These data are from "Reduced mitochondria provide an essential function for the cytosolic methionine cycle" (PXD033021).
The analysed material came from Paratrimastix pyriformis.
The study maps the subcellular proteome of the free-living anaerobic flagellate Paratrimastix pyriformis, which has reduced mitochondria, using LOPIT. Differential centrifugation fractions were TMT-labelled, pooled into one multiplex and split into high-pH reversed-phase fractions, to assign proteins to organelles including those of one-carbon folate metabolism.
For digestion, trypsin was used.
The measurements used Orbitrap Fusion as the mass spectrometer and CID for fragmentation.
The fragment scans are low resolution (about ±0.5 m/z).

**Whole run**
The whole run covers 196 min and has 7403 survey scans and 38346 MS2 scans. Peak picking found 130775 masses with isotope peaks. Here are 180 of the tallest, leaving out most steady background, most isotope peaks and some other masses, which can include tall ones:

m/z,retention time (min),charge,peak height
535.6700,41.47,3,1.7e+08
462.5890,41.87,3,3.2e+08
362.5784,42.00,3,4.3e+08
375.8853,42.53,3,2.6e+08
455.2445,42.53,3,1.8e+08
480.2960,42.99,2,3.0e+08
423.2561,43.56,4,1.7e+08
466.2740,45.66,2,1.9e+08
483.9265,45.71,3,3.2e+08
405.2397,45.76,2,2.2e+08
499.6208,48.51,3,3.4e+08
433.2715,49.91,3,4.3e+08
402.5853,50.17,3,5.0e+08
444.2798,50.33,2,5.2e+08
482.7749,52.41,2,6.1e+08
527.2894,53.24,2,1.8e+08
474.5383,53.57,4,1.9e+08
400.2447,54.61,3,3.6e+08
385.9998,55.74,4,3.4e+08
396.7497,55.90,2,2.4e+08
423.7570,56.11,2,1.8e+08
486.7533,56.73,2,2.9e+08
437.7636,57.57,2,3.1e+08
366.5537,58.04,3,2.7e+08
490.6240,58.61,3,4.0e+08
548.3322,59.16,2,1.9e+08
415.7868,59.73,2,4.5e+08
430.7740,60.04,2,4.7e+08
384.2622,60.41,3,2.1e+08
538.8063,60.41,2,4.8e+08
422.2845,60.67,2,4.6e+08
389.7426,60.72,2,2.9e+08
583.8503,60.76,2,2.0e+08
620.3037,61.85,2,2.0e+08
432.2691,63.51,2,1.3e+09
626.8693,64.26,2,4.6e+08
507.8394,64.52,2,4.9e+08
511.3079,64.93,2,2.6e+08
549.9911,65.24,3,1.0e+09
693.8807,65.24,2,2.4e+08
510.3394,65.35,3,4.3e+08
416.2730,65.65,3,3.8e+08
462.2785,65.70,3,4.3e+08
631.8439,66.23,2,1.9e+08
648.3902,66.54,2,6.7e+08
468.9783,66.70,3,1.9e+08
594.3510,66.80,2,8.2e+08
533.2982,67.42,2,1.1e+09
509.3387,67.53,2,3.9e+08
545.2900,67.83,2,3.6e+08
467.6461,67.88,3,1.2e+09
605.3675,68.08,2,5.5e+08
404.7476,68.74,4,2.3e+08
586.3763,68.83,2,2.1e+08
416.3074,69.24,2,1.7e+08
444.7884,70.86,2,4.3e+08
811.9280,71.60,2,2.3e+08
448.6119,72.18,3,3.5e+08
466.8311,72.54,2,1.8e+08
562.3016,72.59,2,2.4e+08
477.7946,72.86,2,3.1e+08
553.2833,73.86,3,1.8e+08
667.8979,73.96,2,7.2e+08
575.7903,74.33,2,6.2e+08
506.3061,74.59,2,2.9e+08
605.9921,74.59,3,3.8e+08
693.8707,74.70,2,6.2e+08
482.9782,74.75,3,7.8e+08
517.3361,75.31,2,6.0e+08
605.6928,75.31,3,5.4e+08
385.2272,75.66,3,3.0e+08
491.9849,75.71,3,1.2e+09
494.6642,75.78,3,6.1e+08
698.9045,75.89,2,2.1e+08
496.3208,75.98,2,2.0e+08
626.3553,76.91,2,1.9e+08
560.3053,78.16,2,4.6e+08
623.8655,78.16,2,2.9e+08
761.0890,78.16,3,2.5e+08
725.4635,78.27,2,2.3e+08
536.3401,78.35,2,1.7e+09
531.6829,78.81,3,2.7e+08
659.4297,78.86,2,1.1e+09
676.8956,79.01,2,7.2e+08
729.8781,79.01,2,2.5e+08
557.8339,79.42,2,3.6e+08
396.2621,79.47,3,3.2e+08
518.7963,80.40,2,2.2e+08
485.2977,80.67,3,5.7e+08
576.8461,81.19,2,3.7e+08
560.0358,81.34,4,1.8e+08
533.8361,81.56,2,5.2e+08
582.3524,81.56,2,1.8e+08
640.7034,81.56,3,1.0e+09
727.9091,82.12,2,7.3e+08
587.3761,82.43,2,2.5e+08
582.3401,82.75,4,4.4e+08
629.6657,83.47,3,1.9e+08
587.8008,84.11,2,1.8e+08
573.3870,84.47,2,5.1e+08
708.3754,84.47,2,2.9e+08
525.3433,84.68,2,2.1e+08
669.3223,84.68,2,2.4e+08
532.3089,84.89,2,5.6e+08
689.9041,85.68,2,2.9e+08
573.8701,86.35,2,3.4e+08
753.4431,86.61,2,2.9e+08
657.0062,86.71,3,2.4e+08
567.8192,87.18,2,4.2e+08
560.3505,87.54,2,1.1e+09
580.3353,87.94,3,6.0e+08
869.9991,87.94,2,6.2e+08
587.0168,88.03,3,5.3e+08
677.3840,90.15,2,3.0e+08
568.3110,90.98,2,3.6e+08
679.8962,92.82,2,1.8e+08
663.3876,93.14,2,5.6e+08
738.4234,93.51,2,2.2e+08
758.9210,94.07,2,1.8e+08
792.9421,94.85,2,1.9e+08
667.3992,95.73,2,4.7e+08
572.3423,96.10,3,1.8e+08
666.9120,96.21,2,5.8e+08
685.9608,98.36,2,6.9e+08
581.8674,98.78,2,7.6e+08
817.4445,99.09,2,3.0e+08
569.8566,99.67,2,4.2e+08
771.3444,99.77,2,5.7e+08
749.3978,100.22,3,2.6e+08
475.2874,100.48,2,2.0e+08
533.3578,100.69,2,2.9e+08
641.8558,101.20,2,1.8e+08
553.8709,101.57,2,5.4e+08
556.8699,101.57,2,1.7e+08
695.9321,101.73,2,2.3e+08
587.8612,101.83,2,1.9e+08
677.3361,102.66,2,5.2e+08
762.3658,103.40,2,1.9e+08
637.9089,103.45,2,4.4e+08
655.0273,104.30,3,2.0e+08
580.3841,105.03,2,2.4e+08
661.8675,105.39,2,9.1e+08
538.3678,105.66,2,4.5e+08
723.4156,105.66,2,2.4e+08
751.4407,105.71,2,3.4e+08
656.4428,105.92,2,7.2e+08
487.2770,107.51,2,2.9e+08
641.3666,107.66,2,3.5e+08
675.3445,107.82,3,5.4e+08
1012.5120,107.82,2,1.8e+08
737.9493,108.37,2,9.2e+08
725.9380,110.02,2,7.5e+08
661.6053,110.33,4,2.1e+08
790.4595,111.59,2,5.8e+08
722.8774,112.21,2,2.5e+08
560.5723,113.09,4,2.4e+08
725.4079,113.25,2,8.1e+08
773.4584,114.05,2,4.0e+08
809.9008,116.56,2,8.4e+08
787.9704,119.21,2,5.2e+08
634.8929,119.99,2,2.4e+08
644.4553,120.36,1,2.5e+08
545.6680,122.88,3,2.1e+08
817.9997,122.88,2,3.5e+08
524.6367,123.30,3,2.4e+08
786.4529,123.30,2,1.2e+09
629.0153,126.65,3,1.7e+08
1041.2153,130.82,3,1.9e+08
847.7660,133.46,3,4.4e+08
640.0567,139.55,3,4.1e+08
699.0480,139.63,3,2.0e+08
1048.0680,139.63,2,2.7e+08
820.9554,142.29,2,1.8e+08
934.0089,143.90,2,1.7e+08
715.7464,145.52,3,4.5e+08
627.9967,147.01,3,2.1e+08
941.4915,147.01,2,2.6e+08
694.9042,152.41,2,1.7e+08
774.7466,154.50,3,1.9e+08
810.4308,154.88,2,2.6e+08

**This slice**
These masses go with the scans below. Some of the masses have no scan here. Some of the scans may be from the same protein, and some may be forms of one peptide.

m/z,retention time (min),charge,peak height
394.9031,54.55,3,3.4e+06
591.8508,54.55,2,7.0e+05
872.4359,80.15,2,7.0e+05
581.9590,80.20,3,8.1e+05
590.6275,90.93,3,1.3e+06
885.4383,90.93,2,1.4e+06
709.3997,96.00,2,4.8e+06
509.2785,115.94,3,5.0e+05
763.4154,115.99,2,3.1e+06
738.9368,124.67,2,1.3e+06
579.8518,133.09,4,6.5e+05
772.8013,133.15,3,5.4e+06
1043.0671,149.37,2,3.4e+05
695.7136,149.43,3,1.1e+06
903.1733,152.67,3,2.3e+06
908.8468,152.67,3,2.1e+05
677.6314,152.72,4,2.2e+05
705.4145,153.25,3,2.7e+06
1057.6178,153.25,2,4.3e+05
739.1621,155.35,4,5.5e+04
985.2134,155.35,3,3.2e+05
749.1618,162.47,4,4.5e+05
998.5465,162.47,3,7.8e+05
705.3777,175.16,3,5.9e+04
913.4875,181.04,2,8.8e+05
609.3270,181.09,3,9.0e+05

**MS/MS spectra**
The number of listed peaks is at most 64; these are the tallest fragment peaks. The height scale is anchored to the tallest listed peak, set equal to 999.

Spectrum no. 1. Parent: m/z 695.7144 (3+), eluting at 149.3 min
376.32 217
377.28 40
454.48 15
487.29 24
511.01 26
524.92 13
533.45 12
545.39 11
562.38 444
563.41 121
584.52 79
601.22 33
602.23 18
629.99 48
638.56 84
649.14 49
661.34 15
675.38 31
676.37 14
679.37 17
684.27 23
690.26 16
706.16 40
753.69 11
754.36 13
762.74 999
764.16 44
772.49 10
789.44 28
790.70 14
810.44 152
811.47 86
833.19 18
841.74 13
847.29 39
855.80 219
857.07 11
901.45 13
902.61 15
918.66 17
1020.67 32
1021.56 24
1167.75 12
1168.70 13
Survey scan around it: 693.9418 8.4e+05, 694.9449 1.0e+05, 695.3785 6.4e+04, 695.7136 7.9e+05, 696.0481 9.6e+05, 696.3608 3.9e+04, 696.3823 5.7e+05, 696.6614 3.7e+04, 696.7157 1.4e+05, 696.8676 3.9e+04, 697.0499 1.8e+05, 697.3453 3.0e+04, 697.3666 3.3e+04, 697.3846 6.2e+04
Candidate sequences:
#1 [TMT6plex]-AYQSMPLFENLWK[TMT6plex] | confident
From: Glycosyl group 1 family protein (PAPYR_8754, A0ABQ8UA14)
Labelled peaks: y1 (376.32), y2 (562.38), y3 (675.38), y4 (789.44), y8++ (638.56), b5 (810.44), b7 (1020.67), b7++ (511.01), b8++ (584.52), b9++ (649.14), b10++ (706.16), b11++ (762.74), b12++ (855.80), y1 iso1 (377.28), y2 iso1 (563.41), y3 iso1 (676.37), b7 iso1 (1021.56)

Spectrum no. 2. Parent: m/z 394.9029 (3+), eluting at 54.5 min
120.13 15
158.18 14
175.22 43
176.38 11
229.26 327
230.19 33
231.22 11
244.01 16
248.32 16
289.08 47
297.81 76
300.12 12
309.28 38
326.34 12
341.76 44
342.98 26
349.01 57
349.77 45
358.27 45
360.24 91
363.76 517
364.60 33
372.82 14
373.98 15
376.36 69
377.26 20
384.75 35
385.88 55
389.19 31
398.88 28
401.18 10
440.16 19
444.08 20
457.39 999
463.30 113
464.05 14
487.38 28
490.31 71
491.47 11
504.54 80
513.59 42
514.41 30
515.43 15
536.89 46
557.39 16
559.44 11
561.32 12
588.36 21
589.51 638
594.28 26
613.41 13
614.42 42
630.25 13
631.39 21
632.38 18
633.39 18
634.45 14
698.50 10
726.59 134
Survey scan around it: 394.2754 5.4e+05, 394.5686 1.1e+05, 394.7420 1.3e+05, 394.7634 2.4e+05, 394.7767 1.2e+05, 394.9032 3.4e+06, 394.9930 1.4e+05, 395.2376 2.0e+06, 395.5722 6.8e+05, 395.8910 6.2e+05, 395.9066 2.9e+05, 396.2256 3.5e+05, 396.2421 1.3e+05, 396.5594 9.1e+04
Candidate sequences:
#1 [TMT6plex]-FIVHPANR | confident
From: Glycosyl group 1 family protein (PAPYR_8754, A0ABQ8UA14)
Labelled peaks: y1 (175.22), y3 (360.24), y4 (457.39), y4++ (229.26), y5 (594.28), y5++ (297.81), b2 (490.31), b3 (589.51), b4 (726.59), b4++ (363.76), b2 iso1 (491.47)

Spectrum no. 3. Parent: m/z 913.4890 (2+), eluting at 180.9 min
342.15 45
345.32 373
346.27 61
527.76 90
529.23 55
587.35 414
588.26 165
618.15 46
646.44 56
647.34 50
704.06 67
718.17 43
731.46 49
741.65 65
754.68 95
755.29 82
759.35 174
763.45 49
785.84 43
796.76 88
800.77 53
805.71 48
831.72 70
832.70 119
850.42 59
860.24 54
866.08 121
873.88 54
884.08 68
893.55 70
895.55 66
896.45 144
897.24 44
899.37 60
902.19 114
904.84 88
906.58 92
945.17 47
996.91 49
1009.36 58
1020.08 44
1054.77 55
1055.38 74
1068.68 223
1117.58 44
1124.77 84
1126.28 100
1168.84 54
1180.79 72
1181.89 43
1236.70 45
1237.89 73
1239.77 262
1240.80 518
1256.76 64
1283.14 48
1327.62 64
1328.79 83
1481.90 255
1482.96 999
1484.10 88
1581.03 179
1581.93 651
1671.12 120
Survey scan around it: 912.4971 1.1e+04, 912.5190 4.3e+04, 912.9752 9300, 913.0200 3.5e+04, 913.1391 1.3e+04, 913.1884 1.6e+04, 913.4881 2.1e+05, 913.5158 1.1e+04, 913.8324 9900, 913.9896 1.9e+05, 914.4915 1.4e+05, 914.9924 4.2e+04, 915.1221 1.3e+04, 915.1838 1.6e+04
Candidate sequences:
#1 [TMT6plex]-DPGFLFFADLIDAR | confident
From: Glycosyl group 1 family protein (PAPYR_8754, A0ABQ8UA14)
Labelled peaks: y5 (587.35), y10 (1180.79), y11 (1327.62), y13 (1481.90), b1 (345.32), b4 (646.44), b5 (759.35), b6 (906.58), b8 (1124.77), b9 (1239.77), b12 (1581.03), a5 (731.46), precursor-H2O++ (904.84), y5 iso1 (588.26), y10 iso1 (1181.89)

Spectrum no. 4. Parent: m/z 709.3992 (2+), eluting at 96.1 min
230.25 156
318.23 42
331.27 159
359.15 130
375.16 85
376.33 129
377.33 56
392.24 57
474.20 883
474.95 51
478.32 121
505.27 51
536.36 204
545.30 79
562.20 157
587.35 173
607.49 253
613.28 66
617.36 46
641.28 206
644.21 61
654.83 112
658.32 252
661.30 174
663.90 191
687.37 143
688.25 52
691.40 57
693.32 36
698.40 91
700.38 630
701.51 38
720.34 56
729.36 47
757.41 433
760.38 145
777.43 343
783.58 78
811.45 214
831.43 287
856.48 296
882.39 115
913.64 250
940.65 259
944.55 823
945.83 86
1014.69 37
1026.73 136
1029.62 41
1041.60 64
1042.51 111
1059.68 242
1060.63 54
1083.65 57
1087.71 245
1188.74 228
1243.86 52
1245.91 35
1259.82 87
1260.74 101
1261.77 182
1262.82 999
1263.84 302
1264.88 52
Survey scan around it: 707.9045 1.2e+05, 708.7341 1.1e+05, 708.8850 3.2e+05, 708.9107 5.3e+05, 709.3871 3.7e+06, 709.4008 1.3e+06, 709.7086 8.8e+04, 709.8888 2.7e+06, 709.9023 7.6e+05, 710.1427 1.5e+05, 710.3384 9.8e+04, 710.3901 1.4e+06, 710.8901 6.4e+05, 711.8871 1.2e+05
Candidate sequences:
#1 [TMT6plex]-TFYGLAC[Carbamidomethyl]K[TMT6plex] | confident
From: Glycosyl group 1 family protein (PAPYR_8754, A0ABQ8UA14)
Labelled peaks: y1 (376.33), y2 (536.36), y3 (607.49), y4 (720.34), y5 (777.43), y6 (940.65), y7 (1087.71), b1 (331.27), b2 (478.32), b3 (641.28), b4 (698.40), b5 (811.45), b6 (882.39), b7 (1042.51), y5-NH3 (760.38), a3 (613.28), a5 (783.58), a7 (1014.69), precursor-H2O++ (700.38)

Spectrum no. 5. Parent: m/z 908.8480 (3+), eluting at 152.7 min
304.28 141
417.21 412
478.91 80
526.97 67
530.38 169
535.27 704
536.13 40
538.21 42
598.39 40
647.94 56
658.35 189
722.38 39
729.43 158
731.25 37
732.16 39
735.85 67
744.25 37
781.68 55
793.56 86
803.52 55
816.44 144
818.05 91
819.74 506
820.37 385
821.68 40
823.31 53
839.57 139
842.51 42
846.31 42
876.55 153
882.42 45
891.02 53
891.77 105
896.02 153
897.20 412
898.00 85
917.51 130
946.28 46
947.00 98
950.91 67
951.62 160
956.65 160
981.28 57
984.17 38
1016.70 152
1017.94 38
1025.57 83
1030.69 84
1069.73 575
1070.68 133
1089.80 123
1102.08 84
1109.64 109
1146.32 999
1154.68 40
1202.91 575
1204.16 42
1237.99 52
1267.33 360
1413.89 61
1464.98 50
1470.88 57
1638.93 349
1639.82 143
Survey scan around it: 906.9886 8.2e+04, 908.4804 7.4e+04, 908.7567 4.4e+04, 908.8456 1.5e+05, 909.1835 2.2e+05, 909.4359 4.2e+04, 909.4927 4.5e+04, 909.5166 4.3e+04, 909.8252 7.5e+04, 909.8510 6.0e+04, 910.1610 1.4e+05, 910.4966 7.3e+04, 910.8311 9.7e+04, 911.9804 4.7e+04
Candidate sequences:
#1 [TMT6plex]-LPSAM[Oxidation]LNIPAGPTNALTSAQILER with an M+1 precursor | likely
#2 [TMT6plex]-LPSAM[Oxidation]LN[Deamidated]IPAGPTNALTSAQILER | unlikely
Deamidation and a 13C precursor both add about 1 Da.
From: Glycosyl group 1 family protein (PAPYR_8754, A0ABQ8UA14)
Labelled peaks, assuming the first: y2 (304.28), y3 (417.21), y4 (530.38), y5 (658.35), y6 (729.43), y7 (816.44), y8 (917.51), y9 (1030.69), y13 (1413.89), y14 (1470.88), y14++ (735.85), y16 (1638.93), y16++ (819.74), y17++ (876.55), b4 (598.39), y16 iso1 (1639.82)

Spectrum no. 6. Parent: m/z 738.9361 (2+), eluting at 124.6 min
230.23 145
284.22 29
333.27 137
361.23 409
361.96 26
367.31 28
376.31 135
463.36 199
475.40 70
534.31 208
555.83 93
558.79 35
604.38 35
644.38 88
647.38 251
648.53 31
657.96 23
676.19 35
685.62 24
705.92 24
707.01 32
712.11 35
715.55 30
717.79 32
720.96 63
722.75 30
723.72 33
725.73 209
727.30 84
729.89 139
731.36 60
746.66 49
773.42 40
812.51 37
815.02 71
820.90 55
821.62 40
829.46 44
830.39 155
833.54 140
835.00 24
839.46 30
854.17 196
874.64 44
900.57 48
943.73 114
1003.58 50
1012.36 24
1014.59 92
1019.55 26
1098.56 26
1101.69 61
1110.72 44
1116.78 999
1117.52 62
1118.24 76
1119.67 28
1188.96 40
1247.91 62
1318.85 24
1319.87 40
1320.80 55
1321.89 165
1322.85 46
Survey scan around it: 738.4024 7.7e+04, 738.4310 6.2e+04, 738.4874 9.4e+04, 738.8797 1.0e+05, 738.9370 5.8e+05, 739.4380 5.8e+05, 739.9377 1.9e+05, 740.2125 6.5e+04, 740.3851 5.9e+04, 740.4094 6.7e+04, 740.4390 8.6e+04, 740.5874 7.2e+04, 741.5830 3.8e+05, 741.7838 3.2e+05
Candidate sequences:
#1 [TMT6plex]-MPWSVLASK[TMT6plex] | confident
From: Glycosyl group 1 family protein (PAPYR_8754, A0ABQ8UA14)
Labelled peaks: y1 (376.31), y2 (463.36), y3 (534.31), y4 (647.38), y5 (746.66), y6 (833.54), y7 (1019.55), y8 (1116.78), b1 (361.23), b3 (644.38), b4 (731.36), b5 (830.39), b6 (943.73), b7 (1014.59), b8 (1101.69), b5-H2O (812.51), a1 (333.27), precursor-H2O++ (729.89), y4 iso1 (648.53)

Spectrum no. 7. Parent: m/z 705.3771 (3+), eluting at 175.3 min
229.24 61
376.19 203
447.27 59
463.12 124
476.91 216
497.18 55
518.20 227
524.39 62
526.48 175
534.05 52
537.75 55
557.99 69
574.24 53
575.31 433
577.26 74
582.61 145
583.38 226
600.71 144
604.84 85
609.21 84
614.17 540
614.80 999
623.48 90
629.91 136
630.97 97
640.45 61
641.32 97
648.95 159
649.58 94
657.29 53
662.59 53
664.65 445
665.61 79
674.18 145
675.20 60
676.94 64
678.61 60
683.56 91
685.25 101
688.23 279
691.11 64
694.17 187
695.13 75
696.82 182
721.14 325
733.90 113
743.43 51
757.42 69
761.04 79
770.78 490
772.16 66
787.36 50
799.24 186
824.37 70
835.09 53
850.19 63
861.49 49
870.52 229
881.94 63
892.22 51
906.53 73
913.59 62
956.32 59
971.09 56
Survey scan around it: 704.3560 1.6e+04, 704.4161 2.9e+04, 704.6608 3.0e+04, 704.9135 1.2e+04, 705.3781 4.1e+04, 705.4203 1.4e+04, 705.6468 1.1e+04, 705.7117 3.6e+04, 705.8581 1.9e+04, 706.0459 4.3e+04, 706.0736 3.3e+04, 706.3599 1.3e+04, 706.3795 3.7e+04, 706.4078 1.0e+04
Candidate sequences:
#1 [TMT6plex]-AASFM[Oxidation]QAVLYLVGDLDR | probable
From: Glycosyl group 1 family protein (PAPYR_8754, A0ABQ8UA14)
Labelled peaks: y4 (518.20), y5 (575.31), y6 (674.18), y7 (787.36), b7++ (476.91), b8++ (526.48), b9++ (582.61), b10++ (664.65), b11++ (721.14), b12++ (770.78), b13++ (799.24), y6-NH3 (657.29), y6 iso1 (675.20)

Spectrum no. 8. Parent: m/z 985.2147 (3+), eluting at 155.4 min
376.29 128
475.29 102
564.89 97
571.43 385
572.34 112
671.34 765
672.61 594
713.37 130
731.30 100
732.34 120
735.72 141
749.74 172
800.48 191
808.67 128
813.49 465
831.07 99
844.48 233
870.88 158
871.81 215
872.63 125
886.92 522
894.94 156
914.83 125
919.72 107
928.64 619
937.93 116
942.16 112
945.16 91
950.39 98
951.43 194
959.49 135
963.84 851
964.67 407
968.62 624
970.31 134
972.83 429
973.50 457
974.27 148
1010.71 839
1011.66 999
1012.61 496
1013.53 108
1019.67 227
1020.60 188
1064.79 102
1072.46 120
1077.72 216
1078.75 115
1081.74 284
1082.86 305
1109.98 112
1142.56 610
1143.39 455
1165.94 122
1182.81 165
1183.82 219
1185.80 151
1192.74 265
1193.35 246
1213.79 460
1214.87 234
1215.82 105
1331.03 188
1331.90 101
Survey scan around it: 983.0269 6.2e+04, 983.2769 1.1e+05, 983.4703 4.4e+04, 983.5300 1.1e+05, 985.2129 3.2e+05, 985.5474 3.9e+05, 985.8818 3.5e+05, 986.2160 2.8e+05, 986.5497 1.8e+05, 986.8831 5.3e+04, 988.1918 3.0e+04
Candidate sequences:
#1 [TMT6plex]-LLN[Deamidated]GLYDGHPWQFTAPLEPVVK[TMT6plex] | probable
From: Glycosyl group 1 family protein (PAPYR_8754, A0ABQ8UA14)
Labelled peaks: y1 (376.29), y2 (475.29), y4 (671.34), y5 (800.48), y7 (1010.71), y8 (1081.74), y9 (1182.81), b3 (571.43), b7 (1019.67), b9 (1213.79), b13++ (886.92), b15++ (972.83), b17++ (1077.72), b18++ (1142.56), b3 iso1 (572.34), b9 iso1 (1214.87)

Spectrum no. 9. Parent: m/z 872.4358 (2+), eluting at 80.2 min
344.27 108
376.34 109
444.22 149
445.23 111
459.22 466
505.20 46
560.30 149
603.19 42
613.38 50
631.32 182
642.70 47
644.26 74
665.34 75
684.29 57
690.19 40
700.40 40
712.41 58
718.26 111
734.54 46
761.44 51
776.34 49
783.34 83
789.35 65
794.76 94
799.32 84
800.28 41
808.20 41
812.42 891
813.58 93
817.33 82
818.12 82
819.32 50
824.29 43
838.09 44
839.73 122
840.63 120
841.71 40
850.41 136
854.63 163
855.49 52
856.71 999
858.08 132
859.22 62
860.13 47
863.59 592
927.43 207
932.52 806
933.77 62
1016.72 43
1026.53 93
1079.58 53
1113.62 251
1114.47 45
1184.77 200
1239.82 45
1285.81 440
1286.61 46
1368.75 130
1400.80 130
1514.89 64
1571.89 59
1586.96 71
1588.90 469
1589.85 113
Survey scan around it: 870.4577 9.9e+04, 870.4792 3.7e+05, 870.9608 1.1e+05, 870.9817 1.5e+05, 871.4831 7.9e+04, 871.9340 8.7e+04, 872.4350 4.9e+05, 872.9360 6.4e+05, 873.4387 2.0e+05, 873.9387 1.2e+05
Candidate sequences:
#1 [TMT6plex]-NDTASVDFC[Carbamidomethyl]EK[TMT6plex] | confident
From: Glycosyl group 1 family protein (PAPYR_8754, A0ABQ8UA14)
Labelled peaks: y1 (376.34), y3 (665.34), y4 (812.42), y5 (927.43), y6 (1026.53), y7 (1113.62), y8 (1184.77), y9 (1285.81), y10 (1400.80), b1 (344.27), b2 (459.22), b3 (560.30), b4 (631.32), b5 (718.26), b6 (817.33), b7 (932.52), b8 (1079.58), b9 (1239.82), b10 (1368.75), b4-H2O (613.38), b5-H2O (700.40), b6-H2O (799.32), precursor-H2O++ (863.59), b6-H2O iso1 (800.28), y4 iso1 (813.58), y7 iso1 (1114.47), y9 iso1 (1286.61)

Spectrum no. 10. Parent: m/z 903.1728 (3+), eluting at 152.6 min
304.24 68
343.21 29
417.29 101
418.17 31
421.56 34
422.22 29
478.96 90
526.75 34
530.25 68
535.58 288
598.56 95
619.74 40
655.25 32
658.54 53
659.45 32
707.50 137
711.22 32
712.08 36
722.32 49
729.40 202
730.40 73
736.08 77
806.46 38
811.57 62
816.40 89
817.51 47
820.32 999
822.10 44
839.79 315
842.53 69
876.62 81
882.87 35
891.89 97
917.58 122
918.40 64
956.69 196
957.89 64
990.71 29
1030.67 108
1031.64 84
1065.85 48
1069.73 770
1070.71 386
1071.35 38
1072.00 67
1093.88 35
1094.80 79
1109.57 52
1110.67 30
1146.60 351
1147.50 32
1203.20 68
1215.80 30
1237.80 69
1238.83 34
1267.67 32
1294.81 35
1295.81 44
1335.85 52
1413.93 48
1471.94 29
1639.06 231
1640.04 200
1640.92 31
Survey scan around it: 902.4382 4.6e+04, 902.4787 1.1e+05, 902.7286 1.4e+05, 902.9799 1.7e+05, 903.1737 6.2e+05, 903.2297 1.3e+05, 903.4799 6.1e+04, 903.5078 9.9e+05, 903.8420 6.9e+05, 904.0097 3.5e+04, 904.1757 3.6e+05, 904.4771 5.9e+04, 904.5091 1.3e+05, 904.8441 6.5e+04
Candidate sequences:
#1 [TMT6plex]-LPSAMLNIPAGPTNALTSAQILER | confident
From: Glycosyl group 1 family protein (PAPYR_8754, A0ABQ8UA14)
Labelled peaks: y2 (304.24), y3 (417.29), y4 (530.25), y5 (658.54), y7 (816.40), y8 (917.58), y9 (1030.67), y11 (1215.80), y13 (1413.93), y13++ (707.50), y14++ (736.08), y16 (1639.06), y16++ (820.32), y17++ (876.62), b1 (343.21), b4 (598.56), b6 (842.53), b7 (956.69), b7++ (478.96), b8 (1069.73), b8++ (535.58), b10 (1237.80), b11 (1294.81), b15++ (839.79), b21++ (1146.60), y6 or b5 (729.40), y3 iso1 (418.17), y7 iso1 (817.51), y8 iso1 (918.40), b7 iso1 (957.89), y9 iso1 (1031.64), b8 iso1 (1070.71), b10 iso1 (1238.83), y16 iso1 (1640.04)

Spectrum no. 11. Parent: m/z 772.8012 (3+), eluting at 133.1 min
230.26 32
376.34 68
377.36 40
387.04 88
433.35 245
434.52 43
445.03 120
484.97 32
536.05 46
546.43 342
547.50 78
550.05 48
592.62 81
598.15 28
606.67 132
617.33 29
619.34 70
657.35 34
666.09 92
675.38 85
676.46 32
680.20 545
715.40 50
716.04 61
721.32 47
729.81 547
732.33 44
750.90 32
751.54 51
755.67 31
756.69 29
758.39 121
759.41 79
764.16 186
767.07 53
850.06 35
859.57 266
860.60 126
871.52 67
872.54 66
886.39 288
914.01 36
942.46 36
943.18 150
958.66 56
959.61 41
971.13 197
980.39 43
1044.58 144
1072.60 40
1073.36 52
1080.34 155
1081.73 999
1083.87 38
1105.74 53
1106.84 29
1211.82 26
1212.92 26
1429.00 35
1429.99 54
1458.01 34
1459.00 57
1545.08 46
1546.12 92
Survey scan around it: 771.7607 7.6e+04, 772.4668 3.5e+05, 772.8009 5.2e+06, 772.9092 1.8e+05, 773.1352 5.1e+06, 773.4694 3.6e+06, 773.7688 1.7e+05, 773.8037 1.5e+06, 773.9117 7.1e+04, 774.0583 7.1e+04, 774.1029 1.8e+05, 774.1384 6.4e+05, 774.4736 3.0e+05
Candidate sequences:
#1 [TMT6plex]-FNQLRPIIFVSPELGK[TMT6plex] | confident
From: Glycosyl group 1 family protein (PAPYR_8754, A0ABQ8UA14)
Labelled peaks: y1 (376.34), y2 (433.35), y3 (546.43), y4 (675.38), y5++ (387.04), y6 (859.57), y7 (958.66), y8 (1105.74), y11 (1429.00), b3 (619.34), b4 (732.33), b5++ (445.03), b7++ (550.05), b8 (1211.82), b8++ (606.67), b9++ (680.20), b10 (1458.01), b10++ (729.81), b11 (1545.08), b13++ (886.39), b5-NH3 (871.52), b7-NH3 (1081.73), b11-H2O++ (764.16), y2 iso1 (434.52), y3 iso1 (547.50), y4 iso1 (676.46), y7 iso1 (959.61), y8 iso1 (1106.84)

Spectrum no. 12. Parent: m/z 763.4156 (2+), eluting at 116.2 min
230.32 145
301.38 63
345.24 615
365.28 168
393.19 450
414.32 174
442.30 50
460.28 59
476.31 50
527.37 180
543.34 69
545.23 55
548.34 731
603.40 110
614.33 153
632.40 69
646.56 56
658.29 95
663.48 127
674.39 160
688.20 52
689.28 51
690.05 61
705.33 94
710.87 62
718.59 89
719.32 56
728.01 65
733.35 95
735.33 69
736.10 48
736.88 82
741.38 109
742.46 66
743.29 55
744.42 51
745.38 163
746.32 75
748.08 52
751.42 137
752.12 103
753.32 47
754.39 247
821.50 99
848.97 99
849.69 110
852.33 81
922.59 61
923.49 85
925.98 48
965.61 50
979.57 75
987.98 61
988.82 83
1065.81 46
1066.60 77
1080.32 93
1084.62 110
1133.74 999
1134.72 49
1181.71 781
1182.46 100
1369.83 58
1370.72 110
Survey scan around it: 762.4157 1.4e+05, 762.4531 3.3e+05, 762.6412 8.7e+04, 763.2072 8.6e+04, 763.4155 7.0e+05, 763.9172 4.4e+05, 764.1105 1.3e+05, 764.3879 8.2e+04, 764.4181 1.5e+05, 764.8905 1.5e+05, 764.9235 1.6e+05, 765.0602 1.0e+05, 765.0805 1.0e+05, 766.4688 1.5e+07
Candidate sequences:
#1 [TMT6plex]-YPLAFGTSN[Deamidated]GLR | confident
From: Glycosyl group 1 family protein (PAPYR_8754, A0ABQ8UA14)
Labelled peaks: y3 (345.24), y4 (460.28), y7 (705.33), y8 (852.33), y9 (923.49), y11 (1133.74), b1 (393.19), b3 (603.40), b4 (674.39), b5 (821.50), b7 (979.57), b8 (1066.60), b9 (1181.71), y4-H2O (442.30), a1 (365.28), a4 (646.56), precursor-H2O++ (754.39), y11 iso1 (1134.72)

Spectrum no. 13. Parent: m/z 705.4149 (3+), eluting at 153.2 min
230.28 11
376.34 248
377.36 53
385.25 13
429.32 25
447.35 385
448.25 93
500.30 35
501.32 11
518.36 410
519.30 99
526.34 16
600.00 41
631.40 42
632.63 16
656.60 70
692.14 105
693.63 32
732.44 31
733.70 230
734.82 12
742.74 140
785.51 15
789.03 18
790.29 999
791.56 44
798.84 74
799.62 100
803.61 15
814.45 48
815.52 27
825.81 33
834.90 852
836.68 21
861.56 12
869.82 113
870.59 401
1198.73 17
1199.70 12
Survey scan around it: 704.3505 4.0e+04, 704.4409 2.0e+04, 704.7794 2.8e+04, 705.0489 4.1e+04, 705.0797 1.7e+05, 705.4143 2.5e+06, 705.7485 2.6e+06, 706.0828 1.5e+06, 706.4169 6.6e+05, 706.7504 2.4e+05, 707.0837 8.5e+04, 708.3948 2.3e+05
Candidate sequences:
#1 [TMT6plex]-AVWDLPSAELATLAAK[TMT6plex] | confident
From: Glycosyl group 1 family protein (PAPYR_8754, A0ABQ8UA14)
Labelled peaks: y1 (376.34), y2 (447.35), y3 (518.36), y4 (631.40), y5 (732.44), b5 (814.45), b9++ (600.00), b10++ (656.60), b11++ (692.14), b12++ (742.74), b13++ (798.84), b14++ (834.90), b15++ (869.82), y2-H2O (429.32), y3-H2O (500.30), b12-H2O++ (733.70), b13-H2O++ (790.29), y1 iso1 (377.36), y2 iso1 (448.25), y3-H2O iso1 (501.32), y3 iso1 (519.30), b5 iso1 (815.52)

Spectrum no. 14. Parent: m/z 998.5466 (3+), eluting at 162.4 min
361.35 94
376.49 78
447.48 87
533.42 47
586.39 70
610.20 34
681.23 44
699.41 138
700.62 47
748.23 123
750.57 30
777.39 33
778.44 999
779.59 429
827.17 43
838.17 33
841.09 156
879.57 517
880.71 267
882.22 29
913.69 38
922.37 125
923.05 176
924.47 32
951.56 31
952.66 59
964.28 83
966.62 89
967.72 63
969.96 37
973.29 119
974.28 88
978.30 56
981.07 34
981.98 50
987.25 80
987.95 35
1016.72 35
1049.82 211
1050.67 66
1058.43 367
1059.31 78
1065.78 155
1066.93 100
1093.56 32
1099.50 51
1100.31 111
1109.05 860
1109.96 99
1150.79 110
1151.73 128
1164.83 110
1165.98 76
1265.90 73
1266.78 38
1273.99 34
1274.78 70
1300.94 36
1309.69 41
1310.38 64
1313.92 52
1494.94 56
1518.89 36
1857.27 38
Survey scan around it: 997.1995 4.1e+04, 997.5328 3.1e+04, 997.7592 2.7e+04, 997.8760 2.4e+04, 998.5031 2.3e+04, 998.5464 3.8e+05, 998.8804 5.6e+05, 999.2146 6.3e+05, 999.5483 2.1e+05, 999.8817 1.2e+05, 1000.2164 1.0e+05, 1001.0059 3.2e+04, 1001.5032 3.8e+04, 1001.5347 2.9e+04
Candidate sequences:
#1 [TMT6plex]-MPQLPAVVVTNDWYTGLTPAYAK[TMT6plex] | confident
From: Glycosyl group 1 family protein (PAPYR_8754, A0ABQ8UA14)
Labelled peaks: y1 (376.49), y2 (447.48), y5 (778.44), y6 (879.57), y8 (1049.82), y9 (1150.79), y10 (1313.92), y11++ (750.57), b1 (361.35), b3 (586.39), b4 (699.41), b7 (966.62), b8 (1065.78), b9 (1164.83), b10 (1265.90), b12 (1494.94), b12++ (748.23), b13++ (841.09), b14++ (922.37), b15++ (973.29), b17++ (1058.43), b18++ (1109.05), b14-H2O++ (913.69), b15-H2O++ (964.28), b22-H2O++ (1300.94), y5 iso1 (779.59), y6 iso1 (880.71), b7 iso1 (967.72), y8 iso1 (1050.67), b8 iso1 (1066.93), b9 iso1 (1165.98), b10 iso1 (1266.78)

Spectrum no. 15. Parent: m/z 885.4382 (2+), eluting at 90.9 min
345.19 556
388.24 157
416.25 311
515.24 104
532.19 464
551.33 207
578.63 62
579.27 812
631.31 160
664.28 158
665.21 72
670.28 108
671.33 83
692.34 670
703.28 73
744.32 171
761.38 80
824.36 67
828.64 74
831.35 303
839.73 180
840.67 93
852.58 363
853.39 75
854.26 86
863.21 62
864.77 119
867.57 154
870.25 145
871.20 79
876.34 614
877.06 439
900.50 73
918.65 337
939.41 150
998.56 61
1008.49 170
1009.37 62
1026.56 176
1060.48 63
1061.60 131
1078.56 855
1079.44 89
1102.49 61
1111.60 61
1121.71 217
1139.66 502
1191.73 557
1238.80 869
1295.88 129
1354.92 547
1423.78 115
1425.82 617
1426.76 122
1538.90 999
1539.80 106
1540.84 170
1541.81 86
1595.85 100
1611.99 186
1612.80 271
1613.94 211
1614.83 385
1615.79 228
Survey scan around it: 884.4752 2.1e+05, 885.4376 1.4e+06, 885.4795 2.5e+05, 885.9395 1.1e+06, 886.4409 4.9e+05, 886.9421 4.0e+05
Candidate sequences:
#1 [TMT6plex]-DAYIC[Carbamidomethyl]SSLVGQN[Deamidated]GR | probable
From: Arsenite methyltransferase (PAPYR_6940, A0ABQ8UHB6)
Labelled peaks: y5 (532.19), y6 (631.31), y7 (744.32), y8 (831.35), y9 (918.65), y10 (1078.56), y11 (1191.73), y12 (1354.92), y13 (1425.82), b1 (345.19), b2 (416.25), b3 (579.27), b4 (692.34), b5 (852.58), b6 (939.41), b7 (1026.56), b8 (1139.66), b9 (1238.80), b10 (1295.88), b11 (1423.78), b12 (1538.90), b13 (1595.85), y5-NH3 (515.24), y9-H2O (900.50), y10-H2O (1060.48), y10-NH3 (1061.60), b7-H2O (1008.49), b8-H2O (1121.71), a2 (388.24), a3 (551.33), a5 (824.36), a7 (998.56), a8 (1111.60), precursor-H2O++ (876.34), b5 iso1 (853.39), b7-H2O iso1 (1009.37), y10 iso1 (1079.44), y13 iso1 (1426.76), b12 iso1 (1539.80)

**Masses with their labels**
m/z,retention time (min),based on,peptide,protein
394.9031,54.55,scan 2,[TMT6plex]-FIVHPANR,Glycosyl group 1 family protein (A0ABQ8UA14)
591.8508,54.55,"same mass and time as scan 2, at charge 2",[TMT6plex]-FIVHPANR,Glycosyl group 1 family protein (A0ABQ8UA14)
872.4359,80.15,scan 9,[TMT6plex]-NDTASVDFC[Carbamidomethyl]EK[TMT6plex],Glycosyl group 1 family protein (A0ABQ8UA14)
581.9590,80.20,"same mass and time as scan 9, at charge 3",[TMT6plex]-NDTASVDFC[Carbamidomethyl]EK[TMT6plex],Glycosyl group 1 family protein (A0ABQ8UA14)
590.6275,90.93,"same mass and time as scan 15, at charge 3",[TMT6plex]-DAYIC[Carbamidomethyl]SSLVGQN[Deamidated]GR,Arsenite methyltransferase (A0ABQ8UHB6)
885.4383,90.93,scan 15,[TMT6plex]-DAYIC[Carbamidomethyl]SSLVGQN[Deamidated]GR,Arsenite methyltransferase (A0ABQ8UHB6)
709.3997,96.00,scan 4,[TMT6plex]-TFYGLAC[Carbamidomethyl]K[TMT6plex],Glycosyl group 1 family protein (A0ABQ8UA14)
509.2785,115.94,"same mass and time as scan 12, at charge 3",[TMT6plex]-YPLAFGTSN[Deamidated]GLR,Glycosyl group 1 family protein (A0ABQ8UA14)
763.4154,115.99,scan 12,[TMT6plex]-YPLAFGTSN[Deamidated]GLR,Glycosyl group 1 family protein (A0ABQ8UA14)
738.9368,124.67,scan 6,[TMT6plex]-MPWSVLASK[TMT6plex],Glycosyl group 1 family protein (A0ABQ8UA14)
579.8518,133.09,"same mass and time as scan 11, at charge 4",[TMT6plex]-FNQLRPIIFVSPELGK[TMT6plex],Glycosyl group 1 family protein (A0ABQ8UA14)
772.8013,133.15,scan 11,[TMT6plex]-FNQLRPIIFVSPELGK[TMT6plex],Glycosyl group 1 family protein (A0ABQ8UA14)
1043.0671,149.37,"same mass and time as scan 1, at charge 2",[TMT6plex]-AYQSMPLFENLWK[TMT6plex],Glycosyl group 1 family protein (A0ABQ8UA14)
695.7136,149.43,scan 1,[TMT6plex]-AYQSMPLFENLWK[TMT6plex],Glycosyl group 1 family protein (A0ABQ8UA14)
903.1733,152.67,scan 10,[TMT6plex]-LPSAMLNIPAGPTNALTSAQILER,Glycosyl group 1 family protein (A0ABQ8UA14)
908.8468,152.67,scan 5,[TMT6plex]-LPSAM[Oxidation]LNIPAGPTNALTSAQILER with an M+1 precursor (uncertain),Glycosyl group 1 family protein (A0ABQ8UA14)
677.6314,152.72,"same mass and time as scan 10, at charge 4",[TMT6plex]-LPSAMLNIPAGPTNALTSAQILER,Glycosyl group 1 family protein (A0ABQ8UA14)
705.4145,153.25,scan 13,[TMT6plex]-AVWDLPSAELATLAAK[TMT6plex],Glycosyl group 1 family protein (A0ABQ8UA14)
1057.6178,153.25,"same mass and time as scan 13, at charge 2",[TMT6plex]-AVWDLPSAELATLAAK[TMT6plex],Glycosyl group 1 family protein (A0ABQ8UA14)
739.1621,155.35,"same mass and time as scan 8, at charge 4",[TMT6plex]-LLN[Deamidated]GLYDGHPWQFTAPLEPVVK[TMT6plex],Glycosyl group 1 family protein (A0ABQ8UA14)
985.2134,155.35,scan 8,[TMT6plex]-LLN[Deamidated]GLYDGHPWQFTAPLEPVVK[TMT6plex],Glycosyl group 1 family protein (A0ABQ8UA14)
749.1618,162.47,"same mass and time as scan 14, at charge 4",[TMT6plex]-MPQLPAVVVTNDWYTGLTPAYAK[TMT6plex],Glycosyl group 1 family protein (A0ABQ8UA14)
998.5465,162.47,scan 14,[TMT6plex]-MPQLPAVVVTNDWYTGLTPAYAK[TMT6plex],Glycosyl group 1 family protein (A0ABQ8UA14)
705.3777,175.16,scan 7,[TMT6plex]-AASFM[Oxidation]QAVLYLVGDLDR,Glycosyl group 1 family protein (A0ABQ8UA14)
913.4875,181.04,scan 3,[TMT6plex]-DPGFLFFADLIDAR,Glycosyl group 1 family protein (A0ABQ8UA14)
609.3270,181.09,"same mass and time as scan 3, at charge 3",[TMT6plex]-DPGFLFFADLIDAR,Glycosyl group 1 family protein (A0ABQ8UA14)

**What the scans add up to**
- Scans 1, 2, 3, 4, 5, 6, 7, 8, 9, 10, 11, 12, 13 and 14: 13 peptides of Glycosyl group 1 family protein (PAPYR_8754, A0ABQ8UA14). These scans cover residues 192-202, 222-243, 503-510, 559-567, 847-862, 1115-1138, 1159-1172, 1485-1497, 1787-1794, 1997-2013, 2091-2106, 2222-2244 and 2338-2349 of its 2661 residues.